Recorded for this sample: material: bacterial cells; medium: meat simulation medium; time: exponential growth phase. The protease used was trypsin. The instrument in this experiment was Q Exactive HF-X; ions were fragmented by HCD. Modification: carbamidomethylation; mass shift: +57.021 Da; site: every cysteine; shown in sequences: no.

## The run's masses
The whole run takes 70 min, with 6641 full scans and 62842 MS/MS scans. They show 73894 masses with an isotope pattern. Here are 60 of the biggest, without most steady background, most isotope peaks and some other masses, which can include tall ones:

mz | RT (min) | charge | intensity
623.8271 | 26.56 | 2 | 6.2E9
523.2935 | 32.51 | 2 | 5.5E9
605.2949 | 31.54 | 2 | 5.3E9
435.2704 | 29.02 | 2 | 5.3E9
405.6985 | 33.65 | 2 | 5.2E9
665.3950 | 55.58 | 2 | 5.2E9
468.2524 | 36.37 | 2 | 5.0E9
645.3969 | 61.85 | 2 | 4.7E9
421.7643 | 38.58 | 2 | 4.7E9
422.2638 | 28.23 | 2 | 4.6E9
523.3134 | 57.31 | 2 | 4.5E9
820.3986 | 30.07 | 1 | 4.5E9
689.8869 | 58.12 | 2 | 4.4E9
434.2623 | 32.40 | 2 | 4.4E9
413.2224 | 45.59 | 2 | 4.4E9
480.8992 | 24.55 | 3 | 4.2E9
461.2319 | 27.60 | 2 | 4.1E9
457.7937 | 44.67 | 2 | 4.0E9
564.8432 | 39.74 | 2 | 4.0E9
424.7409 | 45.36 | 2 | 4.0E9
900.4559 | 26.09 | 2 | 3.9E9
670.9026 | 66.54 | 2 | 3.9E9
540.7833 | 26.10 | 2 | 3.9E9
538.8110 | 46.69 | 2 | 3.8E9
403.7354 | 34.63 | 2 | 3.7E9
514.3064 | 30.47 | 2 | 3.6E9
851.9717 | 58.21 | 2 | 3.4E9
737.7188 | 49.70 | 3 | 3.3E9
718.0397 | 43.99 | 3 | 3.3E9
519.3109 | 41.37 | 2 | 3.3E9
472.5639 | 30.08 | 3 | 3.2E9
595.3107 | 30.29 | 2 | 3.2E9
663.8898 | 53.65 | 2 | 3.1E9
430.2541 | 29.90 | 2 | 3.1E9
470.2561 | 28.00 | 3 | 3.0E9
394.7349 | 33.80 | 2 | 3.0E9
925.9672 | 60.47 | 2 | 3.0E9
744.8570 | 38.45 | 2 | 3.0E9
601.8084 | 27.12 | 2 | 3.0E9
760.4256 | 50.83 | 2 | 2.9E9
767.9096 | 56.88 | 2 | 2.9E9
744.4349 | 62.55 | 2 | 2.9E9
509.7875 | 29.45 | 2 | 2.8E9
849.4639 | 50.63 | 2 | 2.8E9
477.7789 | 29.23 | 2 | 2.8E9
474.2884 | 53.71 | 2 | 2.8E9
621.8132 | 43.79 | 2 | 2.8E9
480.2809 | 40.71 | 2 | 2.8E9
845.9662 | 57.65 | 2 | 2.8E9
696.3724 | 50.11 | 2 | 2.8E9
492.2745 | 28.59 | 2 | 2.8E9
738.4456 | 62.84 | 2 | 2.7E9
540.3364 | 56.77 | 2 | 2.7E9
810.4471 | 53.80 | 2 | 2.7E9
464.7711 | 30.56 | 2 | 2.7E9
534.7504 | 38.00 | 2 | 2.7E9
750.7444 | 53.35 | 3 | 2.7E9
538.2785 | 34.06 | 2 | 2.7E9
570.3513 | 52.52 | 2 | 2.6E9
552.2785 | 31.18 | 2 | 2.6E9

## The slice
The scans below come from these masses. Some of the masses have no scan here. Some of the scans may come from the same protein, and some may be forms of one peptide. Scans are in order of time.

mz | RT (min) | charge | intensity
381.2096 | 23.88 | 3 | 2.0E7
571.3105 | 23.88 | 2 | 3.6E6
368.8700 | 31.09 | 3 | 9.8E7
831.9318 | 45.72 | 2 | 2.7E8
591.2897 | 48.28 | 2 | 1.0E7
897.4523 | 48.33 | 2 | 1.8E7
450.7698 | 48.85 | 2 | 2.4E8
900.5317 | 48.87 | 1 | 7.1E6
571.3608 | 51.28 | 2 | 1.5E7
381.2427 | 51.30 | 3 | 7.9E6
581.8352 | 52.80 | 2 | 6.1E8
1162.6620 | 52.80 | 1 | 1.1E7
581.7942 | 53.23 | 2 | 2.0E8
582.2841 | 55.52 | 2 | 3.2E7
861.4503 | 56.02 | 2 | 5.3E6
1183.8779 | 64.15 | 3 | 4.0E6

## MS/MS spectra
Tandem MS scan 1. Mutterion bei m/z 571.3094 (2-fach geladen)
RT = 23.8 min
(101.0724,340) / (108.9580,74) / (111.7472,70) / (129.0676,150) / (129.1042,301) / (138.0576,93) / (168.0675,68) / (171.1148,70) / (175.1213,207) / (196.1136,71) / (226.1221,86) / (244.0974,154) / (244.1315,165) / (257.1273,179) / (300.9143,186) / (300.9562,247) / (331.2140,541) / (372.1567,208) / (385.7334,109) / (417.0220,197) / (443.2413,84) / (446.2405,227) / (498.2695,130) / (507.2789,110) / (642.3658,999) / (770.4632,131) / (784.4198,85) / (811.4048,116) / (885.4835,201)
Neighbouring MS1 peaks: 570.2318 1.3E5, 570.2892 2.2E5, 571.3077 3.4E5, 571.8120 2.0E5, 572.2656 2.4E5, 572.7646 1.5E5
Putative peptide: GAQDKPVN[Deamidated]GVR (prob. 99%)
Explained peaks: 175.12 is y1; 331.21 is y3; 446.24 is y4; 642.37 is y6; 770.46 is y7; 385.73 is y7^2; 885.48 is y8; 507.28 is y9^2; 129.07 is b2; 257.13 is b3; 372.16 is b4; 811.40 is b8; 498.27 is y9-H2O^2; 101.07 is a2; 244.10 is int(QD); 244.13 is int(DK)

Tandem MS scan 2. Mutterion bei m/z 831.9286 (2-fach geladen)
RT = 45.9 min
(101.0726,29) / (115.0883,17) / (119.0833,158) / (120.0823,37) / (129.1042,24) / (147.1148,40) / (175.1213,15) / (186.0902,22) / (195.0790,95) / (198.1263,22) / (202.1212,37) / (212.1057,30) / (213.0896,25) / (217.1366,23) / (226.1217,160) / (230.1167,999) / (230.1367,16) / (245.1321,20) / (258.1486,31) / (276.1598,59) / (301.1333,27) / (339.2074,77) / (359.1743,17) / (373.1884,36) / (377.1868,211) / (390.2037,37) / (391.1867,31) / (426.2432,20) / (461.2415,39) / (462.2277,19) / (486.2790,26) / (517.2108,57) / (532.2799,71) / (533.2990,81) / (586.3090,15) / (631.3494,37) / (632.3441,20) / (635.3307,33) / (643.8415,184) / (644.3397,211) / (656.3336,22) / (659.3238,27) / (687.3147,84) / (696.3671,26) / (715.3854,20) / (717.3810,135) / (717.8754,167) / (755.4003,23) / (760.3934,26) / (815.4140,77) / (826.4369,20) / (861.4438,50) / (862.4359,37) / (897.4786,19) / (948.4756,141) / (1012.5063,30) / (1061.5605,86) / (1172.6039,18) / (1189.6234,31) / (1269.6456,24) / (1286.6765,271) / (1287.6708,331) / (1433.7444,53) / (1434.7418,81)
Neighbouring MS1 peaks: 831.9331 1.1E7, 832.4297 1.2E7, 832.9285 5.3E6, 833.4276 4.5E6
Putative peptide: TQFPQLSTEVAANEK (prob. 99%)
Explained peaks: 147.11 is y1; 276.16 is y2; 390.20 is y3; 461.24 is y4; 532.28 is y5; 631.35 is y6; 760.39 is y7; 861.44 is y8; 948.48 is y9; 1061.56 is y10; 1189.62 is y11; 1286.68 is y12; 643.84 is y12^2; 1433.74 is y13; 717.38 is y13^2; 230.12 is b2; 377.19 is b3; 715.39 is b6; 129.10 is y1-H2O; 258.15 is y2-H2O; 1172.60 is y11-NH3; 586.31 is y11-H2O^2; 1269.65 is y12-NH3; 635.33 is y12-NH3^2; 212.11 is b2-H2O; 213.09 is b2-NH3; 359.17 is b3-H2O; 202.12 is a2; 186.09 is int(AN); 198.13 is int(PQ-CO); 217.14 is int(FP-CO); 226.12 is int(PQ); 245.13 is int(FP); 339.21 is int(PQL); 426.24 is int(PQLS); 486.28 is int(FPQL); 656.33 is int(PQLSTE); 101.07 is immonium Q; 120.08 is immonium F; 644.34 is y12^2 13C; 1287.67 is y12 13C; 1434.74 is y13 13C

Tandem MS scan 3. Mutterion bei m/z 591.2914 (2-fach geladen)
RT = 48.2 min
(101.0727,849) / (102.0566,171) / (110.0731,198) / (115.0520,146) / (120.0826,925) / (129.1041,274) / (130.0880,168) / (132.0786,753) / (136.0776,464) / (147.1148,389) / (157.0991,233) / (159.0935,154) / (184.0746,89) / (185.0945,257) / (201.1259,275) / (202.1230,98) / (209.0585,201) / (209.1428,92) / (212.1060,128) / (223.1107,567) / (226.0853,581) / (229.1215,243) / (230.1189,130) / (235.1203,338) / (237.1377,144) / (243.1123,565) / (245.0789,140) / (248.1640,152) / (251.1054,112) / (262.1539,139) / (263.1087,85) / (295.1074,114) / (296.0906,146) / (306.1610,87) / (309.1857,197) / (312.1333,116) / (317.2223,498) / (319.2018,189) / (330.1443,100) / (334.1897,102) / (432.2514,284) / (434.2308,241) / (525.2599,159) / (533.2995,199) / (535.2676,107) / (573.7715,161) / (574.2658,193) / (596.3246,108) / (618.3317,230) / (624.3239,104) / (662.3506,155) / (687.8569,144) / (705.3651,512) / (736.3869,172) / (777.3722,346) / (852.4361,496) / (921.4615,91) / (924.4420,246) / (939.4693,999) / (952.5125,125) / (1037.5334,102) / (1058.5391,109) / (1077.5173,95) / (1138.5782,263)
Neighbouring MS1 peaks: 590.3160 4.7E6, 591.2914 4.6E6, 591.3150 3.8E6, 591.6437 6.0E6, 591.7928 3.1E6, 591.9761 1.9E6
Putative peptide: NQSFSWDGLK (prob. 99%)
Explained peaks: 147.11 is y1; 317.22 is y3; 432.25 is y4; 618.33 is y5; 705.37 is y6; 852.44 is y7; 939.47 is y8; 243.11 is b2; 330.14 is b3; 129.10 is y1-H2O; 130.09 is y1-NH3; 921.46 is y8-H2O; 525.26 is y9-H2O^2; 226.09 is b2-NH3; 312.13 is b3-H2O; 101.07 is immonium Q; 120.08 is immonium F; 159.09 is immonium W

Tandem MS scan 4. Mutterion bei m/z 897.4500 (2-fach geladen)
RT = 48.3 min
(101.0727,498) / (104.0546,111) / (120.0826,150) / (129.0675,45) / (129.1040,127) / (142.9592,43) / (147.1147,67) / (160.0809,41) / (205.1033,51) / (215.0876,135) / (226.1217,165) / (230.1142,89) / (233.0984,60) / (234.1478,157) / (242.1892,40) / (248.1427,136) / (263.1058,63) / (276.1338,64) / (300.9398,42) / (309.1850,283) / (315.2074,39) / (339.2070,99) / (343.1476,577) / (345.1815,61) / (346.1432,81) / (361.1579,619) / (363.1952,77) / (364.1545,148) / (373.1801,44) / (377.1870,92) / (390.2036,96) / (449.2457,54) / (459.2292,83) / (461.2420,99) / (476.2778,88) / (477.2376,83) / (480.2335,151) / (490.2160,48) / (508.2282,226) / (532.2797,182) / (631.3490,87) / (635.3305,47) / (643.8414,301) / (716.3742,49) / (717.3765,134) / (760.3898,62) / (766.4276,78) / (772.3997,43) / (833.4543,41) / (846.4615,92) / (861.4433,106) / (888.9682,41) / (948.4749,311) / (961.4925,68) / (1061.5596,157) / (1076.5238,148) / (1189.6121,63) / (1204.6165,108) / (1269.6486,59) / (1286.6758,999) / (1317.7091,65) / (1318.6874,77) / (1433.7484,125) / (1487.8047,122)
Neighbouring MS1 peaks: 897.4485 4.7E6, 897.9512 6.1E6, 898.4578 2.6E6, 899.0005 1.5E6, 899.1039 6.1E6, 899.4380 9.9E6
Compared with scan 2, this peptide measures about 131.04 Da heavier. The peaks in common include scan 2's y8, y9, y10, y11, y12, y12^2, y13 and y13^2. Shifted by that mass: scan 2's b2 to 361.16 (b3 here), b3 to 508.23 (b4 here).
Putative peptide: MTQFPQLSTEVAANEK (prob. 99%)
Explained peaks: 147.11 is y1; 390.20 is y3; 461.24 is y4; 532.28 is y5; 631.35 is y6; 760.39 is y7; 861.44 is y8; 948.47 is y9; 1061.56 is y10; 1189.61 is y11; 1286.68 is y12; 643.84 is y12^2; 1433.75 is y13; 717.38 is y13^2; 233.10 is b2; 361.16 is b3; 508.23 is b4; 129.10 is y1-H2O; 373.18 is y3-NH3; 1269.65 is y12-NH3; 635.33 is y12-NH3^2; 772.40 is y14-H2O^2; 215.09 is b2-H2O; 343.15 is b3-H2O; 490.22 is b4-H2O; 205.10 is a2; 480.23 is a4; 226.12 is int(PQ); 230.11 is int(TQ); 339.21 is int(PQL); 377.19 is int(TQF); 101.07 is immonium Q; 104.05 is immonium M; 120.08 is immonium F

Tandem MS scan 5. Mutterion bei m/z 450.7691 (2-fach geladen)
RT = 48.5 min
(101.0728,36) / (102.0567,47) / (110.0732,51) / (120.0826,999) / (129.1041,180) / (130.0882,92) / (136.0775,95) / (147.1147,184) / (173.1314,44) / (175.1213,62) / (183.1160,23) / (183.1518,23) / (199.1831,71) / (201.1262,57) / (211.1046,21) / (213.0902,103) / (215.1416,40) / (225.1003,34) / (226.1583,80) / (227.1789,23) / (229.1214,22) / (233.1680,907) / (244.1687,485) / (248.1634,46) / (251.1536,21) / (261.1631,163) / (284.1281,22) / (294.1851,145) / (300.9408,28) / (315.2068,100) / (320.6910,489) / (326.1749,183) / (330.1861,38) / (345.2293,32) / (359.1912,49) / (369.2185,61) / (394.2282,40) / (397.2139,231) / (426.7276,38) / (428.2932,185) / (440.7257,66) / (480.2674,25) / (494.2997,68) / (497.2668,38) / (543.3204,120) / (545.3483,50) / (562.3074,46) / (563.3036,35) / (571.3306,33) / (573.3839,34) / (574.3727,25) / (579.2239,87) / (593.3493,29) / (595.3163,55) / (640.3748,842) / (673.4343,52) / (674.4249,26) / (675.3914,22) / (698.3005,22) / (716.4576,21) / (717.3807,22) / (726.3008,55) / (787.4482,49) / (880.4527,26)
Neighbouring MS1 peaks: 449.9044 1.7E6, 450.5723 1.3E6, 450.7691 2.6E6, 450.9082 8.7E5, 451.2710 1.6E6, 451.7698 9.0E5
Putative peptide: LFPDLAPK (prob. 98%)
Explained peaks: 147.11 is y1; 244.17 is y2; 315.21 is y3; 428.29 is y4; 543.32 is y5; 640.37 is y6; 320.69 is y6^2; 787.45 is y7; 394.23 is y7^2; 261.16 is b2; 129.10 is y1-H2O; 130.09 is y1-NH3; 226.16 is y2-H2O; 233.17 is a2; 201.13 is int(DL-CO); 213.09 is int(PD); 229.12 is int(DL); 326.17 is int(PDL); 397.21 is int(PDLA); 120.08 is immonium F

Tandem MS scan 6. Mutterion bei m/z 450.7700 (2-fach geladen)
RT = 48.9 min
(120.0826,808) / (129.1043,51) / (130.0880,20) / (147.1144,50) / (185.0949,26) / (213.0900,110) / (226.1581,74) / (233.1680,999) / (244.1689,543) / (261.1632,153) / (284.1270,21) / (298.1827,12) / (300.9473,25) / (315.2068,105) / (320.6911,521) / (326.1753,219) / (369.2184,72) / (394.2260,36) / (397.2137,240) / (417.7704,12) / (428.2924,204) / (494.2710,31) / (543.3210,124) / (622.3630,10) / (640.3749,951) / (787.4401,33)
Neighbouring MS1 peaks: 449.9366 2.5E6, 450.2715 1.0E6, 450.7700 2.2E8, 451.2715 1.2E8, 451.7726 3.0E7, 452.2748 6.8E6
The same precursor as scan 5 and at about the same time. Shared peaks include that scan's y2, y3, y4, y5, y6, y6^2, y7 and y7^2.
Putative peptide: LFPDLAPK (prob. 99%)
Explained peaks: 147.11 is y1; 244.17 is y2; 315.21 is y3; 428.29 is y4; 543.32 is y5; 640.37 is y6; 320.69 is y6^2; 787.44 is y7; 394.23 is y7^2; 261.16 is b2; 129.10 is y1-H2O; 130.09 is y1-NH3; 226.16 is y2-H2O; 298.18 is y3-NH3; 622.36 is y6-H2O; 233.17 is a2; 185.09 is int(PD-CO); 213.09 is int(PD); 326.18 is int(PDL); 397.21 is int(PDLA); 494.27 is int(PDLAP); 120.08 is immonium F

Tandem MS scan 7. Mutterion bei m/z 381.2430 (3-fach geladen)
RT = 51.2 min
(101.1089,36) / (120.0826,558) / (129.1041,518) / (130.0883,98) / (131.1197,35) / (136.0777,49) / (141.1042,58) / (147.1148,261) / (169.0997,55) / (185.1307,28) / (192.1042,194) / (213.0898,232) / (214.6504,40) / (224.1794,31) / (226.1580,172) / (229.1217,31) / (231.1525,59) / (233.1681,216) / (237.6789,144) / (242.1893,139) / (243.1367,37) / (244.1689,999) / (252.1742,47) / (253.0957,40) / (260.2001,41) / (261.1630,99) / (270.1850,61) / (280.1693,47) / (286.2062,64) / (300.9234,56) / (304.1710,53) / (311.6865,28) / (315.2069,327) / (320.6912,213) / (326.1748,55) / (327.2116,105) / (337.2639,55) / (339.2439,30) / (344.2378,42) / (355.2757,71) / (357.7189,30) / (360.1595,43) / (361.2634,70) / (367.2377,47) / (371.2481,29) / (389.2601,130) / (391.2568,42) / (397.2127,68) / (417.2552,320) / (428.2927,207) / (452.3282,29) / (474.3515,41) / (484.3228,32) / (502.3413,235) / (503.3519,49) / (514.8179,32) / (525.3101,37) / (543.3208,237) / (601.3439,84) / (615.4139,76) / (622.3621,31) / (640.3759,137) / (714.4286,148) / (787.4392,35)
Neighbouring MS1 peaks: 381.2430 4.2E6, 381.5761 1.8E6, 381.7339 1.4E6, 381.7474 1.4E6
Against scan 6, the neutral mass is about 241.18 Da heavier. Shared peaks include scan 6's y1, y2, y3, y4, y5, y6, y6^2 and y7. Shifted by that mass, divided by the ion's charge: scan 6's b2 to 502.34 (b4 here), y7^2 to 514.82 (y9^2 here).
Putative peptide: LKLFPDLAPK (prob. 99%)
Explained peaks: 147.11 is y1; 244.17 is y2; 315.21 is y3; 428.29 is y4; 214.65 is y4^2; 543.32 is y5; 640.38 is y6; 320.69 is y6^2; 787.44 is y7; 514.82 is y9^2; 242.19 is b2; 355.28 is b3; 502.34 is b4; 714.43 is b6; 357.72 is b6^2; 129.10 is y1-H2O; 130.09 is y1-NH3; 226.16 is y2-H2O; 525.31 is y5-H2O; 622.36 is y6-H2O; 311.69 is y6-H2O^2; 224.18 is b2-H2O; 337.26 is b3-H2O; 474.35 is a4; 141.10 is int(AP-CO); 169.10 is int(AP); 185.13 is int(LA); 213.09 is int(PD); 229.12 is int(DL); 233.17 is int(LF-CO); 261.16 is int(LF); 326.17 is int(PDL); 360.16 is int(FPD); 389.26 is int(KLF); 397.21 is int(PDLA); 101.11 is immonium K; 120.08 is immonium F

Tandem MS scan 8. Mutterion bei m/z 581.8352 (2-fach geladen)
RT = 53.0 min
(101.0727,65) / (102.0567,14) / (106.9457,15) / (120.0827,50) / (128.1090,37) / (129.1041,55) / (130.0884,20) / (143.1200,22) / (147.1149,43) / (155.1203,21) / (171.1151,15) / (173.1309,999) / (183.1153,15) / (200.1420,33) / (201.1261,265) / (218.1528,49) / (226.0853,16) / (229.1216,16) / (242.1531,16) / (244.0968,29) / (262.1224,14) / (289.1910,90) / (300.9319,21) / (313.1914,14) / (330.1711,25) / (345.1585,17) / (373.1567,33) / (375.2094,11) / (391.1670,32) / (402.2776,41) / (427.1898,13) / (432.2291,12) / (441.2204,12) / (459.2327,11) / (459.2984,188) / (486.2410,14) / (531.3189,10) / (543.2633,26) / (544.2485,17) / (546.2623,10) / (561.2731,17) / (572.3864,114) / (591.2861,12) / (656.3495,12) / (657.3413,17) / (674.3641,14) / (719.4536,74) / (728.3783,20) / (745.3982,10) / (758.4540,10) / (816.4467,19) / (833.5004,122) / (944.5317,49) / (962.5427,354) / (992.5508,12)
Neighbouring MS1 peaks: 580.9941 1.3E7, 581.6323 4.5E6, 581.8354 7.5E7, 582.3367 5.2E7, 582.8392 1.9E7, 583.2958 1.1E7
Putative peptide: TVENFLGLAAK (prob. 99%)
Explained peaks: 147.11 is y1; 218.15 is y2; 289.19 is y3; 402.28 is y4; 459.30 is y5; 572.39 is y6; 719.45 is y7; 833.50 is y8; 962.54 is y9; 201.13 is b2; 330.17 is b3; 591.29 is b5; 129.10 is y1-H2O; 130.09 is y1-NH3; 200.14 is y2-H2O; 944.53 is y9-H2O; 183.12 is b2-H2O; 427.19 is b4-NH3; 173.13 is a2; 143.12 is int(LG-CO); 171.12 is int(LG); 226.09 is int(EN-H2O); 229.12 is int(VE); 242.15 is int(GLA); 244.10 is int(EN); 262.12 is int(NF); 313.19 is int(GLAA); 373.16 is int(ENF-H2O); 375.21 is int(NFL); 391.17 is int(ENF); 432.23 is int(NFLG); 102.06 is immonium E; 120.08 is immonium F

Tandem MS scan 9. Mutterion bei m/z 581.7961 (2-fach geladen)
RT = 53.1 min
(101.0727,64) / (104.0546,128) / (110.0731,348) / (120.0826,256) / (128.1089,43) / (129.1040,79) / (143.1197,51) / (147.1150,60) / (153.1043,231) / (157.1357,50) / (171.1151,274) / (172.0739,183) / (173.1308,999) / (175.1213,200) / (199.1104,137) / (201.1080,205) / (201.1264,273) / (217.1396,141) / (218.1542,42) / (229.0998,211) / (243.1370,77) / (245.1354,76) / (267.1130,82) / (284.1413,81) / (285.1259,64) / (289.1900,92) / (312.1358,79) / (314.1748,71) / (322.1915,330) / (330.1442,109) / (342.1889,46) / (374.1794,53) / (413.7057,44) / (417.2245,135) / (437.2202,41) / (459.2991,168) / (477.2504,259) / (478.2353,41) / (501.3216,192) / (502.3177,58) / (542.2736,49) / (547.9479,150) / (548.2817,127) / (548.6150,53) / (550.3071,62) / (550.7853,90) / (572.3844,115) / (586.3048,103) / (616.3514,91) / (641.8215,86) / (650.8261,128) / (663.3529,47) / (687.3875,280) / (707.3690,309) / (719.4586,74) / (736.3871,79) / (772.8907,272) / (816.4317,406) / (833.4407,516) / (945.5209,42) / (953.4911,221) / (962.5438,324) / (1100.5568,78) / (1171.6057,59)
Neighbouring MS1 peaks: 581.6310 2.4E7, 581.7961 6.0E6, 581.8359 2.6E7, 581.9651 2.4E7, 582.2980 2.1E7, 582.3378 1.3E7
Putative peptide: NGGTPWLDFR (prob. 99%)
Explained peaks: 175.12 is y1; 322.19 is y2; 437.22 is y3; 550.31 is y4; 736.39 is y5; 833.44 is y6; 417.22 is y6^2; 172.07 is b2; 330.14 is b4; 312.14 is b4-H2O; 120.08 is immonium F
Probably mixed in: TVENFLGLAAK, charge 2, m/z 581.84; its peaks: 147.12 is y1; 201.13 is b2; 218.15 is y2; 289.19 is y3; 459.30 is y5; 572.38 is y6; 719.46 is y7; 945.52 is b9; 962.54 is y9

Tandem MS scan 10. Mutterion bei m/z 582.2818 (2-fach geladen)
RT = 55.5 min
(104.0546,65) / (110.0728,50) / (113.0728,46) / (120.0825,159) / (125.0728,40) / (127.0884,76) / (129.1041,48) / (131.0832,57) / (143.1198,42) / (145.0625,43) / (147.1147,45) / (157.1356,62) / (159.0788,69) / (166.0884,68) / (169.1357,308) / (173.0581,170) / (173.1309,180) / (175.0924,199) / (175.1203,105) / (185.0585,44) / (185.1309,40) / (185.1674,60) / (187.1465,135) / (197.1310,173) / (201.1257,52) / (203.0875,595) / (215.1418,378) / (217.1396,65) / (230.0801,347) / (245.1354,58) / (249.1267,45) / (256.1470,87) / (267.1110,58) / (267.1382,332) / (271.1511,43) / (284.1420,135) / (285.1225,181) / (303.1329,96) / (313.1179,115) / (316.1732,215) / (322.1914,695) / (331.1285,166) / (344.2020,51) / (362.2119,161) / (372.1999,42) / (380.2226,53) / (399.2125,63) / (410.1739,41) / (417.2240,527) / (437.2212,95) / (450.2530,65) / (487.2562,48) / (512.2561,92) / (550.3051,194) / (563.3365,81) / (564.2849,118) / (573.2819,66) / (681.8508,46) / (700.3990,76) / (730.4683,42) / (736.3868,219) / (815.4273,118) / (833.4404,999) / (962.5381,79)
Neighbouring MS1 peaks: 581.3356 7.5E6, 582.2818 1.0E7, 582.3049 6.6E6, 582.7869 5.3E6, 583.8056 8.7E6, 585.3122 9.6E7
Compared with scan 9, this peptide measures about 0.97 Da heavier. The peaks in common include scan 9's y1, y2, y3, y4, y5, y6 and y6^2.
Putative peptide: N[Deamidated]GGTPWLDFR (prob. 99%)
Explained peaks: 175.12 is y1; 322.19 is y2; 437.22 is y3; 550.31 is y4; 736.39 is y5; 833.44 is y6; 417.22 is y6^2; 173.06 is b2; 230.08 is b3; 331.13 is b4; 815.43 is y6-H2O; 487.26 is y8-H2O^2; 313.12 is b4-H2O; 410.17 is b5-H2O; 145.06 is a2; 303.13 is a4; 573.28 is precursor-H2O^2; 131.08 is int(GT-CO); 159.08 is int(GT); 256.15 is int(PW-CO); 284.14 is int(PW); 512.26 is int(PWLD); 120.08 is immonium F

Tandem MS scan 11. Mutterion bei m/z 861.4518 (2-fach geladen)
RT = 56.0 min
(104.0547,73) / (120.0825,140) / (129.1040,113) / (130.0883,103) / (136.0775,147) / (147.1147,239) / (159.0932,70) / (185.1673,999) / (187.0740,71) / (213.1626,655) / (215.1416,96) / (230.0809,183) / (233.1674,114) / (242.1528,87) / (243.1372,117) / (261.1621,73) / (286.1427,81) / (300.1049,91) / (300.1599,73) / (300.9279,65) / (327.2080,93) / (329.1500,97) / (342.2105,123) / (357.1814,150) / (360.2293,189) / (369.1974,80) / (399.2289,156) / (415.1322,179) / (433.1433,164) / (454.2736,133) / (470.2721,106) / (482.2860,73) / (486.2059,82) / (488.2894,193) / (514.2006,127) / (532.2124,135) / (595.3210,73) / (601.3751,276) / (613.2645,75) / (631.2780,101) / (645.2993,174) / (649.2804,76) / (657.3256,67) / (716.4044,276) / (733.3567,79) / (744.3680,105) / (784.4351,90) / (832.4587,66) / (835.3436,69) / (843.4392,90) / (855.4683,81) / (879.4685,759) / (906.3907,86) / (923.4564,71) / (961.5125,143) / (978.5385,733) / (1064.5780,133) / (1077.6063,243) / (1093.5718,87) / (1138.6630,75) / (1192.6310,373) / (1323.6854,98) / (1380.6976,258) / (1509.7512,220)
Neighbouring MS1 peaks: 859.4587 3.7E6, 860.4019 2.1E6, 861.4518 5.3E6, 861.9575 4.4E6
Putative peptide: VIEGMDVVYDIQNVK (prob. 99%)
Explained peaks: 147.11 is y1; 360.23 is y3; 488.29 is y4; 601.38 is y5; 716.40 is y6; 879.47 is y7; 978.54 is y8; 1077.61 is y9; 1192.63 is y10; 1323.69 is y11; 1380.70 is y12; 1509.75 is y13; 213.16 is b2; 342.21 is b3; 399.23 is b4; 645.30 is b6; 744.37 is b7; 843.44 is b8; 129.10 is y1-H2O; 130.09 is y1-NH3; 961.51 is y8-NH3; 185.17 is a2; 187.07 is int(EG); 215.14 is int(IE-CO); 242.15 is int(IQ); 243.14 is int(IE); 300.16 is int(IEG); 357.18 is int(DIQ); 433.14 is int(EGMD); 104.05 is immonium M; 136.08 is immonium Y

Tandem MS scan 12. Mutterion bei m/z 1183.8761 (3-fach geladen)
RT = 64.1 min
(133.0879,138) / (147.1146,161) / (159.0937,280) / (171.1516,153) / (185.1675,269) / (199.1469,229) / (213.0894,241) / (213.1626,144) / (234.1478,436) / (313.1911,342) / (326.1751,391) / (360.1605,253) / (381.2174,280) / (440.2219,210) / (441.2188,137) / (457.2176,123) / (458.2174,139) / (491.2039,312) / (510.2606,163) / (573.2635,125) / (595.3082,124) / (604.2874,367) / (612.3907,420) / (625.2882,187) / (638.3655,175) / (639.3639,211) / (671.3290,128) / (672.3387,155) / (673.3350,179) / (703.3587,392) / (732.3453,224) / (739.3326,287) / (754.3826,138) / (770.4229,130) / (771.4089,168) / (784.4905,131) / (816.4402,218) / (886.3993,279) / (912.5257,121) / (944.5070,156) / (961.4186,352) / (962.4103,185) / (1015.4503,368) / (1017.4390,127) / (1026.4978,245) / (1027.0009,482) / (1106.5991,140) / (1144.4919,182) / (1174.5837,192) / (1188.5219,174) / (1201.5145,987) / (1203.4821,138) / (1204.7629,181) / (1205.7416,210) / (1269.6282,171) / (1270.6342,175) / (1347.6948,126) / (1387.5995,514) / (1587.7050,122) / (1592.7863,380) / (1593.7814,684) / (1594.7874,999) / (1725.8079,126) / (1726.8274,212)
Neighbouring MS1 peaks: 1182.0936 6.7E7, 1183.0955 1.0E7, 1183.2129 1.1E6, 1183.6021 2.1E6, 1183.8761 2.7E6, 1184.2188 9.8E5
Putative peptide: VIPDFMIQGGDPTGTGMGGESLWGEEFNDEFSK isolated at M+2 (prob. 98%)
Explained peaks: 147.11 is y1; 234.15 is y2; 381.22 is y3; 510.26 is y4; 625.29 is y5; 739.33 is y6; 886.40 is y7; 1015.45 is y8; 1144.49 is y9; 1201.51 is y10; 1387.60 is y11; 1587.71 is y13; 213.16 is b2; 703.36 is b6; 816.44 is b7; 944.51 is b8; 1270.63 is b12; 185.17 is a2; 326.18 is int(IPD); 360.16 is int(PDF); 491.20 is int(PDFM); 604.29 is int(PDFMI); 732.35 is int(PDFMIQ); 159.09 is immonium W

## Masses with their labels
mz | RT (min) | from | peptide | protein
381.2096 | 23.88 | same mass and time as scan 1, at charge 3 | GAQDKPVN[Deamidated]GVR | Peptidyl-prolyl cis-trans isomerase (A0AAW9JKY5)
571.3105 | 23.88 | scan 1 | GAQDKPVN[Deamidated]GVR | Peptidyl-prolyl cis-trans isomerase (A0AAW9JKY5)
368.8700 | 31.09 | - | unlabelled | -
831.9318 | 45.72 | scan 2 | TQFPQLSTEVAANEK | Peptidyl-prolyl cis-trans isomerase (A0AAW9JKY5)
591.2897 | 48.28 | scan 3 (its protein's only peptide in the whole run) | NQSFSWDGLK | lrgA (rests on one peptide)
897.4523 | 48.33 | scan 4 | MTQFPQLSTEVAANEK | Peptidyl-prolyl cis-trans isomerase (A0AAW9JKY5)
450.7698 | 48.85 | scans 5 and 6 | LFPDLAPK | Peptidyl-prolyl cis-trans isomerase (A0AAW9JKY5)
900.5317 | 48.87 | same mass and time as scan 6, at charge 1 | LFPDLAPK | Peptidyl-prolyl cis-trans isomerase (A0AAW9JKY5)
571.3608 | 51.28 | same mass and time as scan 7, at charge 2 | LKLFPDLAPK | Peptidyl-prolyl cis-trans isomerase (A0AAW9JKY5)
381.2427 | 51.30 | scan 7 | LKLFPDLAPK | Peptidyl-prolyl cis-trans isomerase (A0AAW9JKY5)
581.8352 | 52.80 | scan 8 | TVENFLGLAAK | Peptidyl-prolyl cis-trans isomerase (A0AAW9JKY5)
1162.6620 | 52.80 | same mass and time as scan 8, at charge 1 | TVENFLGLAAK | Peptidyl-prolyl cis-trans isomerase (A0AAW9JKY5)
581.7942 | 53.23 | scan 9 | NGGTPWLDFR | Peptidyl-prolyl cis-trans isomerase (A0AAW9JKY5)
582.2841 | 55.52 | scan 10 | N[Deamidated]GGTPWLDFR | Peptidyl-prolyl cis-trans isomerase (A0AAW9JKY5)
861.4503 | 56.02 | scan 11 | VIEGMDVVYDIQNVK | Peptidyl-prolyl cis-trans isomerase (A0AAW9JKY5)
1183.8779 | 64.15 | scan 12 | VIPDFMIQGGDPTGTGMGGESLWGEEFNDEFSK isolated at M+2 | Peptidyl-prolyl cis-trans isomerase (A0AAW9JKY5)

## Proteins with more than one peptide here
- Scans 1, 2, 4, 5, 6, 7, 8, 9, 10, 11 and 12: 9 peptides of Peptidyl-prolyl cis-trans isomerase (RAK27_00035, A0AAW9JKY5). These scans cover residues 1-16, 29-49, 60-92, 147-156, 163-177 and 179-189 of its 197 residues.